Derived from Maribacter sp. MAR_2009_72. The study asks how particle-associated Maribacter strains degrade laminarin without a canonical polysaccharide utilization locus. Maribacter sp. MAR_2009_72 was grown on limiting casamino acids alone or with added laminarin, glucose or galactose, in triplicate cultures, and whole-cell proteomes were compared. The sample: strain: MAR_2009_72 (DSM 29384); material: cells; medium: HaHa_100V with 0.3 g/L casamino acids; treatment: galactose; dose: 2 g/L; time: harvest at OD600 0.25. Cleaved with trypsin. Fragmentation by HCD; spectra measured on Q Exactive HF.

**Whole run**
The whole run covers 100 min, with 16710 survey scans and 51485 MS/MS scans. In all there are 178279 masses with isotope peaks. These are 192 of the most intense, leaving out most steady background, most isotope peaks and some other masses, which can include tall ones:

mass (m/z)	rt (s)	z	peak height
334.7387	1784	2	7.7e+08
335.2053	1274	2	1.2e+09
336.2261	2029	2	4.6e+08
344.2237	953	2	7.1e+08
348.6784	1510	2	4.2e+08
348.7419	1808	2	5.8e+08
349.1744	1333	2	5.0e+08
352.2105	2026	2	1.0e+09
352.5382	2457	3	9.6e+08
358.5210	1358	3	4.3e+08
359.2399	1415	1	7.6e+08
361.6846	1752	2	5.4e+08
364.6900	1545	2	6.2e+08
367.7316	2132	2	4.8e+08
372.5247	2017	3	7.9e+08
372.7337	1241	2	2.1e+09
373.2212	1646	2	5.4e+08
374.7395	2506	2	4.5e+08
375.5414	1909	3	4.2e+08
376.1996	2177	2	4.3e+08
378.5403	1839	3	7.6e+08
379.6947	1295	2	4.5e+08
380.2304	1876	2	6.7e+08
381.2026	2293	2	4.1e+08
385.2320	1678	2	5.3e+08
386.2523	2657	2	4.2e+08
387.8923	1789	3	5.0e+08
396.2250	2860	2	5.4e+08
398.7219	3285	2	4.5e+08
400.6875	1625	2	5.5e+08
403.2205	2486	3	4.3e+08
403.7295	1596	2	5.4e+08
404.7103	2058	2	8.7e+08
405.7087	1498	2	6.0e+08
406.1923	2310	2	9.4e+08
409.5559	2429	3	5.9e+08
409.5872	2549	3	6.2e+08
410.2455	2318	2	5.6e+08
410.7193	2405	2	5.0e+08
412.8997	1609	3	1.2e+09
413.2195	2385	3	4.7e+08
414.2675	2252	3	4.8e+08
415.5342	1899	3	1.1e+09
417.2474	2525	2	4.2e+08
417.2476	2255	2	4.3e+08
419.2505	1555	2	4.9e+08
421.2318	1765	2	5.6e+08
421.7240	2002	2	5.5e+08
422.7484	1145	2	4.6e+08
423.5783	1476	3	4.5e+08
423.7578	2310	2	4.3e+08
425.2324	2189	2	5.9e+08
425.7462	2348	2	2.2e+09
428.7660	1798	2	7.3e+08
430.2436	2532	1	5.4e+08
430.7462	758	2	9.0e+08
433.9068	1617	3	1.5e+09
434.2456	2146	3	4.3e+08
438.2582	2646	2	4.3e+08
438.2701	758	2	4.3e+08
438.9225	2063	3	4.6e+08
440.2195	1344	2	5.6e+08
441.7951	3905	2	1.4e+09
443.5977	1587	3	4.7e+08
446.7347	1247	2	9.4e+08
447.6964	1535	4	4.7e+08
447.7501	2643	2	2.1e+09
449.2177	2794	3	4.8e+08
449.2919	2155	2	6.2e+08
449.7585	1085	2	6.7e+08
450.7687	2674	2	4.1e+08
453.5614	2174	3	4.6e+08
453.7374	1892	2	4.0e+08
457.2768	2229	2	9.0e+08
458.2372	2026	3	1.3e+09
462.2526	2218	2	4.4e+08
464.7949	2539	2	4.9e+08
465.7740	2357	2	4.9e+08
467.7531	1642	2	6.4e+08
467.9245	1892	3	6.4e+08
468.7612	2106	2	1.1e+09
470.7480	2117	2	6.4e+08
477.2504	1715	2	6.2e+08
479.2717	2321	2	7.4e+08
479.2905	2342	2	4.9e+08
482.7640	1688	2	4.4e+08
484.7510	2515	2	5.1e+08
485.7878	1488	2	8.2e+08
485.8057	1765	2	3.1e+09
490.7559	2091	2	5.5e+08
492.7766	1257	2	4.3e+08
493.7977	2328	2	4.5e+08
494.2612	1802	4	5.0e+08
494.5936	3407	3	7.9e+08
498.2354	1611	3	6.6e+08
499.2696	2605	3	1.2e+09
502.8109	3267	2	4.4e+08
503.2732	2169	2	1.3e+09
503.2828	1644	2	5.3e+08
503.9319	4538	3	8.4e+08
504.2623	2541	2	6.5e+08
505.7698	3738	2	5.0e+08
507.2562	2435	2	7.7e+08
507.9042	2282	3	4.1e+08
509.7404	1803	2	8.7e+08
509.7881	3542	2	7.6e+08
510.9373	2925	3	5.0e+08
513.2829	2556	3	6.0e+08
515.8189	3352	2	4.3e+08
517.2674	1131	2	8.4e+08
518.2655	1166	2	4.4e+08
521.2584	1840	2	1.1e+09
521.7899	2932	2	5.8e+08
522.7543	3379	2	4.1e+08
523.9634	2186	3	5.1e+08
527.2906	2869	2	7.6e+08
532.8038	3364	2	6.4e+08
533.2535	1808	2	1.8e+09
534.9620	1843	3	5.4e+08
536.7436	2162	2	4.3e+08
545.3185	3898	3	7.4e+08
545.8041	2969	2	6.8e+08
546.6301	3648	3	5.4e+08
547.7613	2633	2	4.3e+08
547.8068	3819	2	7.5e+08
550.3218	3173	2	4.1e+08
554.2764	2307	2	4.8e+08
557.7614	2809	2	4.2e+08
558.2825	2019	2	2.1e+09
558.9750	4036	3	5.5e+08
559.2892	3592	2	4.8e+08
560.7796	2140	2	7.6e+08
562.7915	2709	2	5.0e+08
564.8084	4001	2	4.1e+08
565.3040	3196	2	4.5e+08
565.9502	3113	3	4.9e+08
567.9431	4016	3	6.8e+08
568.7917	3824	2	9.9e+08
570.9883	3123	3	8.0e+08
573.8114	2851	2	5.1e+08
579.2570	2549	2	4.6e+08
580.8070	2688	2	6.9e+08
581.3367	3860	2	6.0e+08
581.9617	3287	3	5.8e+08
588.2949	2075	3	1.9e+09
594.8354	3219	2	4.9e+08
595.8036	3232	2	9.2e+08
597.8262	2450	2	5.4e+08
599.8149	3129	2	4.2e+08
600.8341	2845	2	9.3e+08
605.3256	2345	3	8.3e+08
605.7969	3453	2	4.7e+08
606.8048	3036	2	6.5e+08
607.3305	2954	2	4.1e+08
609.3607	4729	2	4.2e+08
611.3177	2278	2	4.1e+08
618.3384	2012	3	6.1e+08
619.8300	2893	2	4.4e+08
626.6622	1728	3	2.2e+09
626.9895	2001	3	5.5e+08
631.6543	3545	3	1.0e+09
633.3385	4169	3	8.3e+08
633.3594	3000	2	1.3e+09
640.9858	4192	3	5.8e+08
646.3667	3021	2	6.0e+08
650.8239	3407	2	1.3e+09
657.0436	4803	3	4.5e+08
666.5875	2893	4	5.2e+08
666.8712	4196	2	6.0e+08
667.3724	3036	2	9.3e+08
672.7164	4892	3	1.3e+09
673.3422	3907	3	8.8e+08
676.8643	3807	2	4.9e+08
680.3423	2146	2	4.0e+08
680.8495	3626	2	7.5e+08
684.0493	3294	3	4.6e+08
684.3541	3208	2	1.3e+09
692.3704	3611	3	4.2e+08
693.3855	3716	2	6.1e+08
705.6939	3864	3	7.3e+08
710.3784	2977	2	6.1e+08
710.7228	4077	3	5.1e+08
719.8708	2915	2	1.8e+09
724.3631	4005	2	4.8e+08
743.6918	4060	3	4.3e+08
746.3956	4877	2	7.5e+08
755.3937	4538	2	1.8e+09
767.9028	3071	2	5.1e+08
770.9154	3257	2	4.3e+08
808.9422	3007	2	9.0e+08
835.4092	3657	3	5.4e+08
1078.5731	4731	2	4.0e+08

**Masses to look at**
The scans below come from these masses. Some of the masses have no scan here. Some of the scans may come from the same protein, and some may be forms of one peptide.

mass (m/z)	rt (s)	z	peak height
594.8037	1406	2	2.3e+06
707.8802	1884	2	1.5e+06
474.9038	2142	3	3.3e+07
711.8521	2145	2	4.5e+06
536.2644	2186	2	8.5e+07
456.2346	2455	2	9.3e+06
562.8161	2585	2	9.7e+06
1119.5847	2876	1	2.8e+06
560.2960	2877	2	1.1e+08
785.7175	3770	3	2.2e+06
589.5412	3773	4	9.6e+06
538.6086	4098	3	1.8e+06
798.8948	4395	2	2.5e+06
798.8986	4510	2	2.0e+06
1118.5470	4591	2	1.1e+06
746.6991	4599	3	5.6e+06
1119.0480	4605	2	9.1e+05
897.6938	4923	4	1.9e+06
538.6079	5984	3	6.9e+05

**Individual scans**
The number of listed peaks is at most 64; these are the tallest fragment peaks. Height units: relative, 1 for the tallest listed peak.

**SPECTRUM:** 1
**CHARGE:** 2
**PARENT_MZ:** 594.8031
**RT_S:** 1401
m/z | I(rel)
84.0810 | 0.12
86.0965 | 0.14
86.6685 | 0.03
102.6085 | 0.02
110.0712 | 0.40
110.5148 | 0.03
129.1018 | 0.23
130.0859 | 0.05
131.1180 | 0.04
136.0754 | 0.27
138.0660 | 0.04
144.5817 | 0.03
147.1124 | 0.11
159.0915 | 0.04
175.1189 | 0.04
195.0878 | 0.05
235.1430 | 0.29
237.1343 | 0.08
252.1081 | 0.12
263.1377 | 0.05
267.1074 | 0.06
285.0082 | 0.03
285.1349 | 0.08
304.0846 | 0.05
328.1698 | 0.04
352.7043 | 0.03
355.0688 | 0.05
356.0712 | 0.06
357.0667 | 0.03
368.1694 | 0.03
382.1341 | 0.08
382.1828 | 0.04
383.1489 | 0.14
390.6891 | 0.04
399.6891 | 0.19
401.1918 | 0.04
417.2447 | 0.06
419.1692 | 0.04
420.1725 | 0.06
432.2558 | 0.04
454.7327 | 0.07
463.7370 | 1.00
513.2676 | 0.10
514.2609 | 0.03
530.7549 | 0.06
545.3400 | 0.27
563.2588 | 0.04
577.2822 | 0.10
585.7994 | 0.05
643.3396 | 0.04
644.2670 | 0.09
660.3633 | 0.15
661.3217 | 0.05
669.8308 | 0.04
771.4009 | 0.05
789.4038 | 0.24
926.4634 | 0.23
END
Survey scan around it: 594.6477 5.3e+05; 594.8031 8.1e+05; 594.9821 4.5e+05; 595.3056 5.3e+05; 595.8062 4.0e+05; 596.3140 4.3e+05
Annotation: y1 at 147.1124 | y3 at 432.2558 | y4 at 545.3400 | y5 at 660.3633 | y6 at 789.4038 | y7 at 926.4634 | y7²⁺ at 463.7370 | y8²⁺ at 513.2676 | b2 at 263.1377 | b5 at 644.2670 | y1-H2O at 129.1018 | y1-NH3 at 130.0859 | y5-NH3 at 643.3396 | y6-H2O at 771.4009 | y7-H2O²⁺ at 454.7327 | b3-H2O at 382.1828 | a2 at 235.1430 | prec-H2O²⁺ at 585.7994 | internal-VH at 237.1343 | internal-HE at 267.1074 | internal-HED at 382.1341 | internal-EDIR at 514.2609 | Imm-K-NH3 at 84.0810 | Imm-L/I at 86.0965 | Imm-H at 110.0712 | Imm-Y at 136.0754
Interpretation: YVHEDIREK, 99%

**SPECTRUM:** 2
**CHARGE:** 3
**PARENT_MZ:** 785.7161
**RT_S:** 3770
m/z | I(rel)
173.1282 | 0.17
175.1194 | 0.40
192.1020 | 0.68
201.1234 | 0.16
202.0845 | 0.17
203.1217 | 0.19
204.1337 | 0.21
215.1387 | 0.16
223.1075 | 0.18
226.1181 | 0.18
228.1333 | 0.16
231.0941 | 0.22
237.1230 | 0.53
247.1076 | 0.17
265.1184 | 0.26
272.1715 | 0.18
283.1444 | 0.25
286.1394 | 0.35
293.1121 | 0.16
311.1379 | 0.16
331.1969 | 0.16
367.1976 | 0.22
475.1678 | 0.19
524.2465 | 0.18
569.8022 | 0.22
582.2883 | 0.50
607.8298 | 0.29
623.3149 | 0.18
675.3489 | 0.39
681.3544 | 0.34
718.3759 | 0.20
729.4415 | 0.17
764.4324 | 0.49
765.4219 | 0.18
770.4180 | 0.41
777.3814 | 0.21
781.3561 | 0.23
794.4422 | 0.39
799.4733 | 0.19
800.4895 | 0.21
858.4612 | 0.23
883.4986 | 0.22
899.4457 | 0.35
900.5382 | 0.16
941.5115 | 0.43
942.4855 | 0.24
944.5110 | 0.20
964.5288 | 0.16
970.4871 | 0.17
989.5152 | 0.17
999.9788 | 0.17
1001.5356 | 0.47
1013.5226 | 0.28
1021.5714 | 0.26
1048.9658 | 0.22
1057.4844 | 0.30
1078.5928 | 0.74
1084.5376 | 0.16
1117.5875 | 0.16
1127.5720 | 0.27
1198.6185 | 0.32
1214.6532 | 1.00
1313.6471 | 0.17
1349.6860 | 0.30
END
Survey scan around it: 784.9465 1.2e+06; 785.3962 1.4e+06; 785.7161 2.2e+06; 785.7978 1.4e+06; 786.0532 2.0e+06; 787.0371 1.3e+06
Annotation: y2 at 204.1337 | y3 at 367.1976 | y5 at 582.2883 | y6 at 681.3544 | y7 at 794.4422 | y8 at 941.5115 | y9 at 1127.5720 | y10 at 1198.6185 | y11 at 1313.6471 | y17²⁺ at 999.9788 | y18²⁺ at 1057.4844 | b7 at 777.3814 | b13²⁺ at 781.3561 | y18-NH3²⁺ at 1048.9658
Interpretation: IKDDGFTQHDAWFLVTNYGK, 99%
Another precursor seems to contribute: VDAAPSFLGIDNVPR/2 at m/z 785.92, with y1 at 175.1194 | y2 at 272.1715 | b3 at 286.1394 | y7 at 770.4180 | y8 at 883.4986 | y11 at 1214.6532

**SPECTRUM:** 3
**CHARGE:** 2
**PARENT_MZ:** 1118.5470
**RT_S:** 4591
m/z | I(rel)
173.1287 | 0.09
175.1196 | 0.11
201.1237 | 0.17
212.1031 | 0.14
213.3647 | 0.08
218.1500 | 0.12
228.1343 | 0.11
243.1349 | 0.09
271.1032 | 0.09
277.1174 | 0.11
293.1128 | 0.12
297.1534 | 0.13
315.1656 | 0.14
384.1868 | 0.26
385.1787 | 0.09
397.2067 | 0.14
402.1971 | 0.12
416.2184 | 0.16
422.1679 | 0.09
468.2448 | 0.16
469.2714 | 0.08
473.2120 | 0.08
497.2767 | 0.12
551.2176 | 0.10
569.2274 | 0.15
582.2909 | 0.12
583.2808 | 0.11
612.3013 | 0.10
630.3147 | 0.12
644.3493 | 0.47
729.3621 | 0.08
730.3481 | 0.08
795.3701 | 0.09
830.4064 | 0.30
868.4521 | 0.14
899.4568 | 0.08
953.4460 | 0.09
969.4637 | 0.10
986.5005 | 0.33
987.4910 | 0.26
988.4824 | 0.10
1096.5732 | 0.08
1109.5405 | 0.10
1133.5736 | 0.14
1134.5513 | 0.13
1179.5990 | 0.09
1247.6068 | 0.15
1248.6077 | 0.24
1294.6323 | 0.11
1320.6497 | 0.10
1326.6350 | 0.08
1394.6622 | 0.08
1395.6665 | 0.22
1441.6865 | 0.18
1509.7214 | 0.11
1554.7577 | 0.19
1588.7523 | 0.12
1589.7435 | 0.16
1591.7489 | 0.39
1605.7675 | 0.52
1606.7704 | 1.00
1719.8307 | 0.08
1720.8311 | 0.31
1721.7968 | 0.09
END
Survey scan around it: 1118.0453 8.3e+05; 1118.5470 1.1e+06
Annotation: y2 at 218.1500 | y10 at 1179.5990 | y11 at 1294.6323 | y12 at 1441.6865 | y13 at 1554.7577 | b2 at 293.1128 | b4 at 569.2274 | y2-NH3 at 201.1237 | y3-H2O at 315.1656 | b3-H2O at 422.1679 | b4-H2O at 551.2176 | b11-H2O at 1395.6665 | prec-H2O²⁺ at 1109.5405
Interpretation: EYFEILFDNNKFTELDAK, 90%
Another precursor seems to contribute: LSNSINPNFNFGVTFNASYK/2 at m/z 1117.55, with y3 at 397.2067 | b4 at 402.1971 | y4 at 468.2448 | y5 at 582.2909 | y7 at 830.4064 | b9 at 987.4910 | y11 at 1247.6068 | b11 at 1248.6077 | y14 at 1605.7675

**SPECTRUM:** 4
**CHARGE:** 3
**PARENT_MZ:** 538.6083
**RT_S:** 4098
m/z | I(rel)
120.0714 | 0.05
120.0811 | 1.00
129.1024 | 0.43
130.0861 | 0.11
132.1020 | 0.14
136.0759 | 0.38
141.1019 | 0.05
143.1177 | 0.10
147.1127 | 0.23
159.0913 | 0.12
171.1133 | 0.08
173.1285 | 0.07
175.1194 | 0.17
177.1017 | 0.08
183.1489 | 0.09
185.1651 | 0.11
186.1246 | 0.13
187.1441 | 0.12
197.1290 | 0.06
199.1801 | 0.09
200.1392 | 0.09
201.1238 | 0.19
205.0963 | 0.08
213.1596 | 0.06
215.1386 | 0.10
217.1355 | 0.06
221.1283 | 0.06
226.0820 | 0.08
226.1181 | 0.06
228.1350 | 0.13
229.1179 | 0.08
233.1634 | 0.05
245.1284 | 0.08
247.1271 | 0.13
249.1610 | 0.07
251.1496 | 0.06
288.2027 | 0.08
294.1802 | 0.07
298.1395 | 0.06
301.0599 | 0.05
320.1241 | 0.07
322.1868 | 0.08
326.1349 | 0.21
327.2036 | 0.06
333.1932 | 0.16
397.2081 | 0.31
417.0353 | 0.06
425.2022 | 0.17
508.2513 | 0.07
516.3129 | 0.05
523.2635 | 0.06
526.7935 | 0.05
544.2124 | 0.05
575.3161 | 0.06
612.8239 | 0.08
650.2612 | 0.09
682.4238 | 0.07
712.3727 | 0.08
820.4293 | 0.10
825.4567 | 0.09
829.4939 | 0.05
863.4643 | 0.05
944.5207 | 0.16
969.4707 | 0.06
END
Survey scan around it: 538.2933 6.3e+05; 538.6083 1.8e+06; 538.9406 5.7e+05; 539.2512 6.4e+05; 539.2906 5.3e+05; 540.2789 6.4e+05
Annotation: y1 at 147.1127 | y2 at 333.1932 | y4 at 575.3161 | y5 at 712.3727 | y6 at 825.4567 | y8²⁺ at 526.7935 | y10²⁺ at 612.8239 | y1-H2O at 129.1024 | y1-NH3 at 130.0861 | b2-NH3 at 226.0820 | b5-H2O at 544.2124 | internal-FGD at 320.1241 | Imm-F at 120.0811 | Imm-W at 159.0913
Interpretation: QNFGDVQLHIEWK, 99%

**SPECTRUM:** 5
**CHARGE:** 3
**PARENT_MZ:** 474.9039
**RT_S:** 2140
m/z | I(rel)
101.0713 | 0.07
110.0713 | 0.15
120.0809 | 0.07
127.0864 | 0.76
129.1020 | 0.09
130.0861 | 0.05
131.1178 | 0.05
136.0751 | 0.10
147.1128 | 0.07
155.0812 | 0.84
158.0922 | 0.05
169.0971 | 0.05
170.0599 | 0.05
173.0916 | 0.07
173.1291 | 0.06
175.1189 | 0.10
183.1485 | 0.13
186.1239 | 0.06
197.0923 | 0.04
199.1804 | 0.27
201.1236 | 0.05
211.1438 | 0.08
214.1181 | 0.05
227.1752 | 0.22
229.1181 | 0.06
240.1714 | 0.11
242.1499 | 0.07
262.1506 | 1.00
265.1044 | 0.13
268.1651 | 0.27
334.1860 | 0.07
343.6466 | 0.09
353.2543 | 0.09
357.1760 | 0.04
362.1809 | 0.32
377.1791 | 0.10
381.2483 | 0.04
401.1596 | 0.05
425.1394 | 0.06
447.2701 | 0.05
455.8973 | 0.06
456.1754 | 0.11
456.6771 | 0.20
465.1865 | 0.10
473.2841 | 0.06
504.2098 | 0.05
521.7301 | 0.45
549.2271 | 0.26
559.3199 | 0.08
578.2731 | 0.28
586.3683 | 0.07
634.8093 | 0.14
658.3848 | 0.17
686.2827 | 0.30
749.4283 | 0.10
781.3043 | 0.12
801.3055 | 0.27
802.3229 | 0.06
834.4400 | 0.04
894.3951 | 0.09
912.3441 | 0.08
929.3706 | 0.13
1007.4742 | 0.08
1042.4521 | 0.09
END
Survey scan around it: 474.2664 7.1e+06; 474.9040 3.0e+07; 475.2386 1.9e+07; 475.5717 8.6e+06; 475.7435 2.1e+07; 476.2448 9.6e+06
Annotation: y1 at 175.1189 | y2 at 262.1506 | y3 at 377.1791 | y5 at 549.2271 | y6 at 686.2827 | y6²⁺ at 343.6466 | y7 at 801.3055 | y7²⁺ at 401.1596 | y8 at 929.3706 | y8²⁺ at 465.1865 | y9 at 1042.4521 | y9²⁺ at 521.7301 | y10²⁺ at 578.2731 | y11²⁺ at 634.8093 | y12³⁺ at 455.8973 | b2 at 155.0812 | b3 at 268.1651 | b4 at 381.2483 | y1-NH3 at 158.0922 | y8-NH3 at 912.3441 | y8-NH3²⁺ at 456.6771 | a2 at 127.0864 | a3 at 240.1714 | a4 at 353.2543 | internal-PL-CO at 183.1485 | internal-LL-CO at 199.1804 | internal-PL at 211.1438 | internal-LL at 227.1752 | internal-LQ at 242.1499 | internal-LQD at 357.1760 | internal-DHGD at 425.1394 | Imm-Q at 101.0713 | Imm-H at 110.0713
Interpretation: GPLLLQDHGDDSR, 85%; else GPILLQDHGDDSR, 15%
The sequence fits with Ile and with Leu.

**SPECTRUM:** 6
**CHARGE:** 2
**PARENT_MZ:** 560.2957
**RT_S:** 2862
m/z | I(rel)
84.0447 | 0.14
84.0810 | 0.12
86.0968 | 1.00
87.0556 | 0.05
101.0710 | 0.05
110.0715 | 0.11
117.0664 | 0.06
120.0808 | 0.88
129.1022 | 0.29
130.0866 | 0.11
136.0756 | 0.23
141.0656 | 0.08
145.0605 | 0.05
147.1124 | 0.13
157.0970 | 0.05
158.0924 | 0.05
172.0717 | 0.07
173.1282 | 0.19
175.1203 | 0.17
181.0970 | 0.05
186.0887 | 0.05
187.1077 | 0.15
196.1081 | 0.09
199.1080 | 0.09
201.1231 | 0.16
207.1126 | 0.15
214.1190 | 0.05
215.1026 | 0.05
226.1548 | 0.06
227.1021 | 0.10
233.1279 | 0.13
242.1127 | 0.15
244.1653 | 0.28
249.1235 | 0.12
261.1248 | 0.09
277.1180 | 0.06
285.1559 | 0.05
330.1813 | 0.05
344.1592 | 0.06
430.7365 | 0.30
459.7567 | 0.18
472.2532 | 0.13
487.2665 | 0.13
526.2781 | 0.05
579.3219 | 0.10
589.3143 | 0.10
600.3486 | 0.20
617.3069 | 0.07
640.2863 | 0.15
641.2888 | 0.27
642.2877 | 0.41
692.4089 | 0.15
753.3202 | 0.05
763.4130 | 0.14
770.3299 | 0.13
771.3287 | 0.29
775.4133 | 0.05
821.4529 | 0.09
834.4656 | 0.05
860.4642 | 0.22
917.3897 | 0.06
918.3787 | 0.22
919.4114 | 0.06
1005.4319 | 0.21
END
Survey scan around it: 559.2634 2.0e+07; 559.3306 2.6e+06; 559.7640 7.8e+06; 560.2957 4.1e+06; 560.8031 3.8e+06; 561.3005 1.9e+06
Annotation: y1 at 147.1124 | y2 at 244.1653 | y4 at 487.2665 | y5 at 600.3486 | y6 at 763.4130 | y7 at 860.4642 | y7²⁺ at 430.7365 | y1-H2O at 129.1022 | y1-NH3 at 130.0866 | y2-H2O at 226.1548 | y8-H2O²⁺ at 472.2532 | b2-H2O at 141.0656 | b3-H2O at 242.1127 | internal-PYIGW at 617.3069 | Imm-K-NH3 at 84.0810 | Imm-L/I at 86.0968 | Imm-Y at 136.0756
Interpretation: GTTPYIGWPK, 99%

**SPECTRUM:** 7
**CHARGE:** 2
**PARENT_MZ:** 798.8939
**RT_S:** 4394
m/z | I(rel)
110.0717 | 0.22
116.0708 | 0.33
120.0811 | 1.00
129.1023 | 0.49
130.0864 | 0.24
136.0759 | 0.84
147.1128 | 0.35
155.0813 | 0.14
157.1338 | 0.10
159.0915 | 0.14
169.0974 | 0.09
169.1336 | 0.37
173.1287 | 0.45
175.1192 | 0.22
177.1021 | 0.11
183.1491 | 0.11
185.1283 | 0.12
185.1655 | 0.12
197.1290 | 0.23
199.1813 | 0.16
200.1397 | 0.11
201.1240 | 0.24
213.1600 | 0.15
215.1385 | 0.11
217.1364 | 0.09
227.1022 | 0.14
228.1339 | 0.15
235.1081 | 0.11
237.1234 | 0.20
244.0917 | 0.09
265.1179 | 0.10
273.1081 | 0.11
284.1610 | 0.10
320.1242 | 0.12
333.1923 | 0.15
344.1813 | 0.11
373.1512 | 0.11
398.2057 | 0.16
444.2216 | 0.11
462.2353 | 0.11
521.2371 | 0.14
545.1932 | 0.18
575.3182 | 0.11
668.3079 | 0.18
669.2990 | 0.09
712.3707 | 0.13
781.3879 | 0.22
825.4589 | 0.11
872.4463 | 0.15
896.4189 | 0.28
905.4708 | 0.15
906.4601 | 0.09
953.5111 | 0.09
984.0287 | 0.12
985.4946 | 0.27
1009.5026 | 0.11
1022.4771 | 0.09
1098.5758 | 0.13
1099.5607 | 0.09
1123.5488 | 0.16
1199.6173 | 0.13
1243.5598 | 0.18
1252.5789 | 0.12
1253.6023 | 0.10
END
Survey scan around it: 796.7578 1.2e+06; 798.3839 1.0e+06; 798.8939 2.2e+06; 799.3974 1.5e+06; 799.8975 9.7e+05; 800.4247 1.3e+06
Compared with scan 4, this peptide measures about 17.03 Da lighter. Recurring here: that scan's y1, y2, y4, y5 and y6.
Annotation: y1 at 147.1128 | y2 at 333.1923 | y3 at 462.2353 | y4 at 575.3182 | y5 at 712.3707 | y6 at 825.4589 | y7 at 953.5111 | b3 at 373.1512 | b5 at 545.1932 | b9 at 1022.4771 | y1-H2O at 129.1023 | y1-NH3 at 130.0864 | y3-H2O at 444.2216 | internal-FGD at 320.1242 | Imm-H at 110.0717 | Imm-F at 120.0811 | Imm-W at 159.0915
Interpretation: (-17.03)-QNFGDVQLHIEWK, 99%

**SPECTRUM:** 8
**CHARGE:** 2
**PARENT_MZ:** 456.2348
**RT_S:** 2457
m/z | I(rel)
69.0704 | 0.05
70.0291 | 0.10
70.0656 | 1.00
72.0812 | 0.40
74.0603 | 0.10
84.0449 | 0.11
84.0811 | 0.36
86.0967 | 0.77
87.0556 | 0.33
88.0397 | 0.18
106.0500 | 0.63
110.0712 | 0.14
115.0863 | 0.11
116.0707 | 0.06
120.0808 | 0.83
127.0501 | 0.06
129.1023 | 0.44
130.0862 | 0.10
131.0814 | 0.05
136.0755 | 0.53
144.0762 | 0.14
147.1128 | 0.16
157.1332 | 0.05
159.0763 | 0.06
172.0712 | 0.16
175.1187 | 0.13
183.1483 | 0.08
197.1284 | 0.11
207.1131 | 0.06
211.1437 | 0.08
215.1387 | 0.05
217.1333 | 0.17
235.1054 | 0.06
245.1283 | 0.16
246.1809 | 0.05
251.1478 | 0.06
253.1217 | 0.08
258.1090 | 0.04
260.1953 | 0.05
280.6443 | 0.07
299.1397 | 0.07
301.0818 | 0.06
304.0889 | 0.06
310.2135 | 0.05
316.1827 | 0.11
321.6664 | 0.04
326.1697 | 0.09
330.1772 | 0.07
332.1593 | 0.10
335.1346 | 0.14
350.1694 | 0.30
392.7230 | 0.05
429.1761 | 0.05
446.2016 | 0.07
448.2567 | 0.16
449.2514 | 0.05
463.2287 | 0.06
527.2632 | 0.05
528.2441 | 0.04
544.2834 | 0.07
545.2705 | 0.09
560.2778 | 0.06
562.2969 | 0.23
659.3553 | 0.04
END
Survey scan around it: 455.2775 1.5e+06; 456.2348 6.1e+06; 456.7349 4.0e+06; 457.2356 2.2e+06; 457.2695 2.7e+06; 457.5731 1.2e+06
Annotation: y1 at 106.0500 | y2 at 253.1217 | y3 at 350.1694 | b2 at 172.0712 | b3 at 335.1346 | b4 at 463.2287 | b5 at 562.2969 | b6 at 659.3553 | b6²⁺ at 330.1772 | y1-H2O at 88.0397 | y2-H2O at 235.1054 | y3-H2O at 332.1593 | b4-NH3 at 446.2016 | b5-H2O at 544.2834 | b5-NH3 at 545.2705 | b6-NH3²⁺ at 321.6664 | a1 at 87.0556 | a2 at 144.0762 | internal-VP at 197.1284 | internal-PF-CO at 217.1333 | internal-PF at 245.1283 | internal-GYKV at 448.2567 | Imm-P at 70.0656 | Imm-V at 72.0812 | Imm-K-NH3 at 84.0811 | Imm-F at 120.0808 | Imm-Y at 136.0755
Interpretation: NGYKVPFS, 99%

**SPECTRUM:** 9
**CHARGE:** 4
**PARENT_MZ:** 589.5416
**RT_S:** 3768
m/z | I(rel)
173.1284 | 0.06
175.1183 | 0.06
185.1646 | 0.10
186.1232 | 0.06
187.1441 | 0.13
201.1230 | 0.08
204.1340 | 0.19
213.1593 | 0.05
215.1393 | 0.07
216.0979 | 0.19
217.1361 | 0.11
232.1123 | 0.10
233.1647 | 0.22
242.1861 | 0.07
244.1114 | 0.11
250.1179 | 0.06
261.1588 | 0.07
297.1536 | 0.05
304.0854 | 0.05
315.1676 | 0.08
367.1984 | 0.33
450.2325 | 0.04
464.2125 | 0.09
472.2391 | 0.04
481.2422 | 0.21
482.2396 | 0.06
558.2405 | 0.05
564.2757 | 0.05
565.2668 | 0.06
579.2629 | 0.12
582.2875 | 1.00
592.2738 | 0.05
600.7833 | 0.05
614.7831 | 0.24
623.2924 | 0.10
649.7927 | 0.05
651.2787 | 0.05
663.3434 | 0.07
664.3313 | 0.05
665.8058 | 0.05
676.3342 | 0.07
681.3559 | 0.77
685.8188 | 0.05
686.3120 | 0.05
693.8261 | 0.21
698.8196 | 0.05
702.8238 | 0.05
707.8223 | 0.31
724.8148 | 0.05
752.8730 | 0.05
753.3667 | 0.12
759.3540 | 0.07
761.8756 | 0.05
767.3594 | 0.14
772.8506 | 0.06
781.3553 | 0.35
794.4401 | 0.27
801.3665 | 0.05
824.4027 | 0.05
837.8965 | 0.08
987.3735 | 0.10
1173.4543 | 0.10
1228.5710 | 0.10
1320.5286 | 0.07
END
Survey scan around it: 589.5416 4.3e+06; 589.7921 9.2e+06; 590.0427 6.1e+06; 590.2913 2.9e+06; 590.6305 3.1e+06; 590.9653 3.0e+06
Same neutral mass as scan 2, at another charge and at about the same time. Shared peaks include that scan's b13²⁺, y2, y3, y5, y6 and y7.
Annotation: y2 at 204.1340 | y3 at 367.1984 | y4 at 481.2422 | y5 at 582.2875 | y6 at 681.3559 | y7 at 794.4401 | b2 at 242.1861 | b4 at 472.2391 | b6 at 676.3342 | b10²⁺ at 579.2629 | b11²⁺ at 614.7831 | b12²⁺ at 707.8223 | b13²⁺ at 781.3553 | b14²⁺ at 837.8965 | y2-H2O at 186.1232 | y4-NH3 at 464.2125 | y5-H2O at 564.2757 | y5-NH3 at 565.2668 | y6-H2O at 663.3434 | y6-NH3 at 664.3313 | b12-H2O²⁺ at 698.8196 | b13-NH3²⁺ at 772.8506 | internal-VT-CO at 173.1284 | internal-LV-CO at 185.1646 | internal-VT at 201.1230 | internal-LV at 213.1593 | internal-TN at 216.0979 | internal-FL-CO at 233.1647 | internal-FL at 261.1588 | internal-VTN-H2O at 297.1536 | internal-VTN at 315.1676
Interpretation: IKDDGFTQHDAWFLVTNYGK, 99%

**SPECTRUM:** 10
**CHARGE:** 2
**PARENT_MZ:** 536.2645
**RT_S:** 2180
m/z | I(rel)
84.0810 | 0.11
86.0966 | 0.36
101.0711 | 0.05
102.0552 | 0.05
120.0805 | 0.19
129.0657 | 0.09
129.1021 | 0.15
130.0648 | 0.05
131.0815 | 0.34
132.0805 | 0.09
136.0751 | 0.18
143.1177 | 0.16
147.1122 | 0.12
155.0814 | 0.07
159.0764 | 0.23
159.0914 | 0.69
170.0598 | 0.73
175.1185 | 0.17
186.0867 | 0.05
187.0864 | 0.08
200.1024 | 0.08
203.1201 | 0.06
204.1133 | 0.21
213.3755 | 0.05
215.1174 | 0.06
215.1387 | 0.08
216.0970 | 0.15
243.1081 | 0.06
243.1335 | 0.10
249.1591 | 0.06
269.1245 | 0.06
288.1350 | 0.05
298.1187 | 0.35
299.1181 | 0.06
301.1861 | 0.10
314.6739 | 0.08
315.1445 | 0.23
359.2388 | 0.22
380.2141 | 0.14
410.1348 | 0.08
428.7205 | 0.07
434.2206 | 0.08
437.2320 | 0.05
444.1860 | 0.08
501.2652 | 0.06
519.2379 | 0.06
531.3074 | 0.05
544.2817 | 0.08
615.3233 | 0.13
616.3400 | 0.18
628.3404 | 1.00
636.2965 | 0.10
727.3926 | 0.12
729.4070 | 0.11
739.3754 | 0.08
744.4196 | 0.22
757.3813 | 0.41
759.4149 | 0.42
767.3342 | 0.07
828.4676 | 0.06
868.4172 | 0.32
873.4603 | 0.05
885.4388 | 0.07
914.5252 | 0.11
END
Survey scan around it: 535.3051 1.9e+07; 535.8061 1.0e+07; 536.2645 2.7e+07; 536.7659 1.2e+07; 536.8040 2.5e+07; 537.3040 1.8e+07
Annotation: y1 at 175.1185 | y3 at 359.2388 | y6 at 628.3404 | y6²⁺ at 314.6739 | y7 at 757.3813 | y8 at 885.4388 | b2 at 315.1445 | b3 at 444.1860 | y7-H2O at 739.3754 | y8-NH3 at 868.4172 | y8-H2O²⁺ at 434.2206 | b2-NH3 at 298.1187 | internal-PG at 155.0814 | Imm-L/I at 86.0966 | Imm-Q at 101.0711 | Imm-E at 102.0552 | Imm-W at 159.0914
Interpretation: WQEPGDIAR, 99%

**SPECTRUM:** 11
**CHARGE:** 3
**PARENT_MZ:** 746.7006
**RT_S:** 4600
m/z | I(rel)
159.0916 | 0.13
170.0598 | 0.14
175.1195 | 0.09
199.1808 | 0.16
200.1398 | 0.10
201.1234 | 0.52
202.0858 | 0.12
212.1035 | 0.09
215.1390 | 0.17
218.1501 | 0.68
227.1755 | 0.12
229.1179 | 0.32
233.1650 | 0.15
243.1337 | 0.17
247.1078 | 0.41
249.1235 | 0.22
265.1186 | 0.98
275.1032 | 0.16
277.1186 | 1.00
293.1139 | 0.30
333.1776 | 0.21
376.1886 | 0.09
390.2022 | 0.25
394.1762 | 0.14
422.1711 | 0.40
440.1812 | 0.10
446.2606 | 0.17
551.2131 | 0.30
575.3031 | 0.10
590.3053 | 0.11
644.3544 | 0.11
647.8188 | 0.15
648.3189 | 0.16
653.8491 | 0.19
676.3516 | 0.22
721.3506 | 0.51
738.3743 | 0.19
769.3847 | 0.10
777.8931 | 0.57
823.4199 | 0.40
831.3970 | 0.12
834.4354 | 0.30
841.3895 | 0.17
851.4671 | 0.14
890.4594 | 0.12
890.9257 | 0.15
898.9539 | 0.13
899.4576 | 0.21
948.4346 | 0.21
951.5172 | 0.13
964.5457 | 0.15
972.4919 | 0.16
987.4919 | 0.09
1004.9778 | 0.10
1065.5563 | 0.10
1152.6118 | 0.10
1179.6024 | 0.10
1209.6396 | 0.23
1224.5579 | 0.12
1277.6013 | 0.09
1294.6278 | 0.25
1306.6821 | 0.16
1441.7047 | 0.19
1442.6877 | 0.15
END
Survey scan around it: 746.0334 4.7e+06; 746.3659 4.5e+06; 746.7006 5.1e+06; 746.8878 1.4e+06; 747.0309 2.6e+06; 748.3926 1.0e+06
Annotation: y2 at 218.1501 | y3 at 333.1776 | y4 at 446.2606 | y5 at 575.3031 | y6 at 676.3516 | y7 at 823.4199 | y8 at 951.5172 | y9 at 1065.5563 | y10 at 1179.6024 | y10²⁺ at 590.3053 | y11 at 1294.6278 | y11²⁺ at 647.8188 | y12 at 1441.7047 | y12²⁺ at 721.3506 | y13²⁺ at 777.8931 | y14²⁺ at 834.4354 | y15²⁺ at 898.9539 | y16²⁺ at 972.4919 | b2 at 293.1139 | b3 at 440.1812 | b13²⁺ at 831.3970 | y2-H2O at 200.1398 | y2-NH3 at 201.1234 | y11-NH3 at 1277.6013 | y13-NH3²⁺ at 769.3847 | b2-H2O at 275.1032 | b3-H2O at 422.1711 | b4-H2O at 551.2131 | a2 at 265.1186 | internal-IL-CO at 199.1808 | internal-EI-CO at 215.1390 | internal-IL at 227.1755 | internal-LD at 229.1179 | internal-EI at 243.1337 | internal-FT at 249.1235 | internal-FE at 277.1186 | internal-LFD at 376.1886 | internal-FEI at 390.2022 | y11²⁺ iso1 at 648.3189 | y15²⁺ iso1 at 899.4576
Interpretation: EYFEILFDNNKFTELDAK isolated at M+2, 99%

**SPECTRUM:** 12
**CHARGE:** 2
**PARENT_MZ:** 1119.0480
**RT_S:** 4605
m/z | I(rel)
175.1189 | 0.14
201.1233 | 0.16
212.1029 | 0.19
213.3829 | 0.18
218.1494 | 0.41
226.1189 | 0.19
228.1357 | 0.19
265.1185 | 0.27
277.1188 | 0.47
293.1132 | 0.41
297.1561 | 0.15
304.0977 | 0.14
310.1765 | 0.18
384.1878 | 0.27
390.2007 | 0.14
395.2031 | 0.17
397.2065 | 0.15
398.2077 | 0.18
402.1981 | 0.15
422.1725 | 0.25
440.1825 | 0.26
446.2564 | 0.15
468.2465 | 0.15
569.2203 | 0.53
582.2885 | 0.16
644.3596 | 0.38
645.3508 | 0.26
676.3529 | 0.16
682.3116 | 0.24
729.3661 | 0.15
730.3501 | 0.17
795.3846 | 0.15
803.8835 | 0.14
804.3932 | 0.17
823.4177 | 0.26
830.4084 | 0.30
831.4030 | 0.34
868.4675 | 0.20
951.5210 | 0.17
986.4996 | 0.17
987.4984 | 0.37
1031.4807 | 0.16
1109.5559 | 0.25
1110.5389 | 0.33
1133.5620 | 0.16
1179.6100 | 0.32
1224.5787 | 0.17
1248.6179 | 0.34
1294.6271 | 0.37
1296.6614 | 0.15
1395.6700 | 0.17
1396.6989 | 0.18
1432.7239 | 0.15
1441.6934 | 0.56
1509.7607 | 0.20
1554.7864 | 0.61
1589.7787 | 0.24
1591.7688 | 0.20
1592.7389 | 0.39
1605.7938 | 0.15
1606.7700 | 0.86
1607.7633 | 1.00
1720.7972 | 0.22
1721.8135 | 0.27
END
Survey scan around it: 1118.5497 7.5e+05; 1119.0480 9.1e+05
Annotation: y2 at 218.1494 | y4 at 446.2564 | y6 at 676.3529 | y7 at 823.4177 | y8 at 951.5210 | y10 at 1179.6100 | y11 at 1294.6271 | y12 at 1441.6934 | y13 at 1554.7864 | b2 at 293.1132 | b3 at 440.1825 | b4 at 569.2203 | b5 at 682.3116 | b6 at 795.3846 | b13²⁺ at 831.4030 | y2-NH3 at 201.1233 | b3-H2O at 422.1725 | b11-H2O at 1395.6700 | a2 at 265.1185 | prec-H2O²⁺ at 1109.5559 | internal-FEI at 390.2007
Interpretation: EYFEILFDNNKFTELDAK isolated at M+1, 99%

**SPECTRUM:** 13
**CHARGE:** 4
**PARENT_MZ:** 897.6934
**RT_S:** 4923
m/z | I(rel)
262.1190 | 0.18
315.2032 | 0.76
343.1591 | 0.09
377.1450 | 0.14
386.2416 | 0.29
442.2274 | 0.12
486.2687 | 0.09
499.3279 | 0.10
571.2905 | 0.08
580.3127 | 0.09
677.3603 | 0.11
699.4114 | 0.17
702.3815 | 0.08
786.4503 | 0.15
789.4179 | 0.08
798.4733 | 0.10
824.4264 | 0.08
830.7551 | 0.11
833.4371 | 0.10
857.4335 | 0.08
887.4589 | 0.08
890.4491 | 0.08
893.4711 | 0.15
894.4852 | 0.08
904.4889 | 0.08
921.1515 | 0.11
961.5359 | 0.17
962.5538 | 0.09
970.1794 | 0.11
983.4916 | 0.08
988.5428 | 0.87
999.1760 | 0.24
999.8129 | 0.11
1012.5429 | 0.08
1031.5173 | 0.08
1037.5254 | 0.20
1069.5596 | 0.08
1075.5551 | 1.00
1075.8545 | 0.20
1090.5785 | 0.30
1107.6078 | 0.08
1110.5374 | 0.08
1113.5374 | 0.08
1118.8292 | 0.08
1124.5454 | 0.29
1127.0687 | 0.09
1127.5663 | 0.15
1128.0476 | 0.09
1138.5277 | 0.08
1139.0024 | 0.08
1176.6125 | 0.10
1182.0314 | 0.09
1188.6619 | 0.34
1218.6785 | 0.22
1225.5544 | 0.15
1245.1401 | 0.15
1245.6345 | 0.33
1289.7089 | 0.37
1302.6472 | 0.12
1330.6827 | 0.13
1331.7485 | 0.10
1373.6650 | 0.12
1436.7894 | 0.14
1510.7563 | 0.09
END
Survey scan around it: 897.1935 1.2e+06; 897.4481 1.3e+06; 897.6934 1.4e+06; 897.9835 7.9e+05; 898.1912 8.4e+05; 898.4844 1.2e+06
Annotation: y3 at 315.2032 | y4 at 386.2416 | y5 at 499.3279 | y7 at 699.4114 | y8 at 798.4733 | y9 at 961.5359 | y10 at 1090.5785 | y11 at 1218.6785 | y12 at 1331.7485 | y19²⁺ at 1069.5596 | y20²⁺ at 1127.0687 | y21²⁺ at 1176.6125 | y22²⁺ at 1245.1401 | internal-FND at 377.1450 | y20²⁺ iso1 at 1127.5663 | y22²⁺ iso1 at 1245.6345
Interpretation: DVFNDSFTGIHVDDATLYNEIKEYVAEIAPAK isolated at M+3, 75%; else DVFNDSFTGIHVDDATLYN(+0.98)EIKEYVAEIAPAK isolated at M+2, 10%; else DVFN(+0.98)DSFTGIHVDDATLYNEIKEYVAEIAPAK isolated at M+2, 5%
Deamidation and a 13C precursor both add about 1 Da.

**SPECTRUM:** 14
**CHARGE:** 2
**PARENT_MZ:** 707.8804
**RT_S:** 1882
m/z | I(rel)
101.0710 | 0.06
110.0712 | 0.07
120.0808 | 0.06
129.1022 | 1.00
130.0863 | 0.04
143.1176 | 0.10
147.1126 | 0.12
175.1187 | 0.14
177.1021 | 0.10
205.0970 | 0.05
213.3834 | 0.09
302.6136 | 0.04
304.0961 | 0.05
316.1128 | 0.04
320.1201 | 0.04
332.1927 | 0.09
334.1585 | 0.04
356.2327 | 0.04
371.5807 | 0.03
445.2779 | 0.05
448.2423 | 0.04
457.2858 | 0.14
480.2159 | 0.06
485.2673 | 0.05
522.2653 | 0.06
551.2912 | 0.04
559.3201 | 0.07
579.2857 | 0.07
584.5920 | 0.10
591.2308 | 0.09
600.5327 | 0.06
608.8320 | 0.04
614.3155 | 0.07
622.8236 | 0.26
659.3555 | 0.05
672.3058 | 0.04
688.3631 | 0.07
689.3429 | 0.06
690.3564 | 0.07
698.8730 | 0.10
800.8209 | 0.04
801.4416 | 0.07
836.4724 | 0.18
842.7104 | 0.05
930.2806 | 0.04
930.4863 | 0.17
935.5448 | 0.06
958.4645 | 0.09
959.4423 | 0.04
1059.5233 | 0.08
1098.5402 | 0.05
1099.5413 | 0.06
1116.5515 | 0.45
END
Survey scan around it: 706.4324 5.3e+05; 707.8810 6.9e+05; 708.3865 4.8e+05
Annotation: y1 at 147.1126 | y3 at 332.1927 | y4 at 445.2779 | y5 at 559.3201 | y6 at 688.3631 | y7 at 801.4416 | y8 at 930.4863 | y9 at 1059.5233 | y10 at 1116.5515 | y11²⁺ at 622.8236 | b4 at 356.2327 | b5 at 485.2673 | b6 at 614.3155 | y1-H2O at 129.1022 | y1-NH3 at 130.0863 | y10-H2O at 1098.5402 | y10-NH3 at 1099.5413 | a2 at 143.1176 | prec-H2O²⁺ at 698.8730 | internal-GEE at 316.1128 | Imm-Q at 101.0710
Interpretation: GLKGEEIENLGQK, 99%

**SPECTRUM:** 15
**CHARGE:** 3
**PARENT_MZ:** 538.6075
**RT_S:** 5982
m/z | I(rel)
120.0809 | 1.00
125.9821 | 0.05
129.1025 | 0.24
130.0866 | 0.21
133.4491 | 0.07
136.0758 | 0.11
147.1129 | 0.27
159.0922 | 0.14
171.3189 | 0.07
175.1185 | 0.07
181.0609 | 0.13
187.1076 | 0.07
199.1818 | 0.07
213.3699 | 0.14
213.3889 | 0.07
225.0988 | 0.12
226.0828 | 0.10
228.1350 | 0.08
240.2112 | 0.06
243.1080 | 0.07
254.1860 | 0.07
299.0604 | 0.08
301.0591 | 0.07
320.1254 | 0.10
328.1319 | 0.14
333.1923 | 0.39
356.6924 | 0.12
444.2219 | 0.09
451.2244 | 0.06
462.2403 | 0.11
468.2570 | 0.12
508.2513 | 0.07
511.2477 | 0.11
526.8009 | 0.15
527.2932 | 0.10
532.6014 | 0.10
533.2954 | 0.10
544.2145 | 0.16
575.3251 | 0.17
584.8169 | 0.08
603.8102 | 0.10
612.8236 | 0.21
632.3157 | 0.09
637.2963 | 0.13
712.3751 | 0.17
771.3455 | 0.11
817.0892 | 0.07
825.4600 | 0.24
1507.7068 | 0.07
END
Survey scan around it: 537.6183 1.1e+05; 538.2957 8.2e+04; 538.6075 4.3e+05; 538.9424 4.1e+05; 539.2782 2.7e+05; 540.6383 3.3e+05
Same precursor as scan 4, but 31 min later. Shared peaks include scan 4's y1, y2, y4, y5, y6, y8²⁺ and y10²⁺.
Annotation: y1 at 147.1129 | y2 at 333.1923 | y3 at 462.2403 | y4 at 575.3251 | y5 at 712.3751 | y5²⁺ at 356.6924 | y6 at 825.4600 | y8²⁺ at 526.8009 | y10²⁺ at 612.8236 | b2 at 243.1080 | y1-H2O at 129.1025 | y1-NH3 at 130.0866 | y3-H2O at 444.2219 | y7-H2O²⁺ at 468.2570 | y10-H2O²⁺ at 603.8102 | b2-H2O at 225.0988 | b2-NH3 at 226.0828 | b5-H2O at 544.2145 | b7-H2O at 771.3455 | b9-H2O²⁺ at 511.2477 | b11-H2O²⁺ at 632.3157 | prec-H2O³⁺ at 532.6014 | internal-VQ at 228.1350 | internal-FGD at 320.1254 | Imm-F at 120.0809 | Imm-W at 159.0922
Interpretation: QNFGDVQLHIEWK, 99%

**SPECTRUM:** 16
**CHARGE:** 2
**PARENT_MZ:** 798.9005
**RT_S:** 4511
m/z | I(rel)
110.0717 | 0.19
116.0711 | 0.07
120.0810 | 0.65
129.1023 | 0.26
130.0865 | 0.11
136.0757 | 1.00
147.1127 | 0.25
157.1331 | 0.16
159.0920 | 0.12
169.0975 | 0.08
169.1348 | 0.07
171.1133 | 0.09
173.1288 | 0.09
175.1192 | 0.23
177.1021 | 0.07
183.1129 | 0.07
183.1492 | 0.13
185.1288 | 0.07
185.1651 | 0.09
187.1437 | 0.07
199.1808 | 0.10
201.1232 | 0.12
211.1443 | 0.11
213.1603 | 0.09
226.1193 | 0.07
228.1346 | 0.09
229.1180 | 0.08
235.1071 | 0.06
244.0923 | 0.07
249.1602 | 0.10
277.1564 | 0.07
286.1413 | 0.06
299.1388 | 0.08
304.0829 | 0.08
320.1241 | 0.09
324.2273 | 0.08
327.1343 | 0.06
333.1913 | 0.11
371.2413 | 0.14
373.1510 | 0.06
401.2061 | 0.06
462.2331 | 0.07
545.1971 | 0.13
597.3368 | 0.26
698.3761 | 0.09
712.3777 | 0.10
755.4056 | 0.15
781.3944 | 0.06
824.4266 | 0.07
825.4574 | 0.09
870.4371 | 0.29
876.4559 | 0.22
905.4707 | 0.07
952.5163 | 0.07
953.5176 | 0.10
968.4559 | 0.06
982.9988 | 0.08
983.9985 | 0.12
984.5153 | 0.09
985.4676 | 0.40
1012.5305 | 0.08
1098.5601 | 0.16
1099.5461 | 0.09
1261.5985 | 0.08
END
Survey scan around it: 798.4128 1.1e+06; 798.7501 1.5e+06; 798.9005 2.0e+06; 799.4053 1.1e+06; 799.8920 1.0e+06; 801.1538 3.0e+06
The same precursor as scan 7, but 2 min later. Recurring here: scan 7's b3, b5, y1, y2, y3, y5, y6 and y7.
Annotation: y1 at 147.1127 | y2 at 333.1913 | y3 at 462.2331 | y5 at 712.3777 | y6 at 825.4574 | y7 at 953.5176 | b3 at 373.1510 | b5 at 545.1971 | y1-H2O at 129.1023 | y1-NH3 at 130.0865 | internal-FGD at 320.1241 | Imm-H at 110.0717 | Imm-F at 120.0810 | Imm-W at 159.0920
Interpretation: (-17.03)-QNFGDVQLHIEWK, 90%

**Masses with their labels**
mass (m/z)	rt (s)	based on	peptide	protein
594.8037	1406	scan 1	YVHEDIREK	-
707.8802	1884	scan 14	GLKGEEIENLGQK	-
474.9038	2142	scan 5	GPLLLQDHGDDSR	a variant or close relative of 3-keto-alpha-glucoside-1,2-lyase/3-keto-2-hydroxy-glucal hydratase domain-containing protein (A0ABY0UVX5)
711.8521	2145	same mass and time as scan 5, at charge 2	GPLLLQDHGDDSR	a variant or close relative of 3-keto-alpha-glucoside-1,2-lyase/3-keto-2-hydroxy-glucal hydratase domain-containing protein (A0ABY0UVX5)
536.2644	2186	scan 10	WQEPGDIAR	-
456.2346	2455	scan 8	NGYKVPFS	-
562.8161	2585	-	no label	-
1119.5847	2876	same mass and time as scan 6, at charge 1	GTTPYIGWPK	3-keto-alpha-glucoside-1,2-lyase/3-keto-2-hydroxy-glucal hydratase domain-containing protein (A0ABY0UVX5)
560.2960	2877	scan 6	GTTPYIGWPK	3-keto-alpha-glucoside-1,2-lyase/3-keto-2-hydroxy-glucal hydratase domain-containing protein (A0ABY0UVX5)
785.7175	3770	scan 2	IKDDGFTQHDAWFLVTNYGK	-
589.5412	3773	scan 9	IKDDGFTQHDAWFLVTNYGK	-
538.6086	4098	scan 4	QNFGDVQLHIEWK	3-keto-alpha-glucoside-1,2-lyase/3-keto-2-hydroxy-glucal hydratase domain-containing protein (A0ABY0UVX5)
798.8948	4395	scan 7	(-17.03)-QNFGDVQLHIEWK	3-keto-alpha-glucoside-1,2-lyase/3-keto-2-hydroxy-glucal hydratase domain-containing protein (A0ABY0UVX5)
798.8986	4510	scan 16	(-17.03)-QNFGDVQLHIEWK	3-keto-alpha-glucoside-1,2-lyase/3-keto-2-hydroxy-glucal hydratase domain-containing protein (A0ABY0UVX5)
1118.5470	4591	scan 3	EYFEILFDNNKFTELDAK	-
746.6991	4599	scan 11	EYFEILFDNNKFTELDAK isolated at M+2	-
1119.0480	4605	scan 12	EYFEILFDNNKFTELDAK isolated at M+1	-
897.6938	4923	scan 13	DVFNDSFTGIHVDDATLYNEIKEYVAEIAPAK isolated at M+3 (uncertain)	-
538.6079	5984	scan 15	QNFGDVQLHIEWK	3-keto-alpha-glucoside-1,2-lyase/3-keto-2-hydroxy-glucal hydratase domain-containing protein (A0ABY0UVX5)

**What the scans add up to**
- Scans 4, 5, 6, 7, 15 and 16: 3 peptides of 3-keto-alpha-glucoside-1,2-lyase/3-keto-2-hydroxy-glucal hydratase domain-containing protein (SAMN05192545_3199, A0ABY0UVX5, Maribacter dokdonensis) or of its close relatives.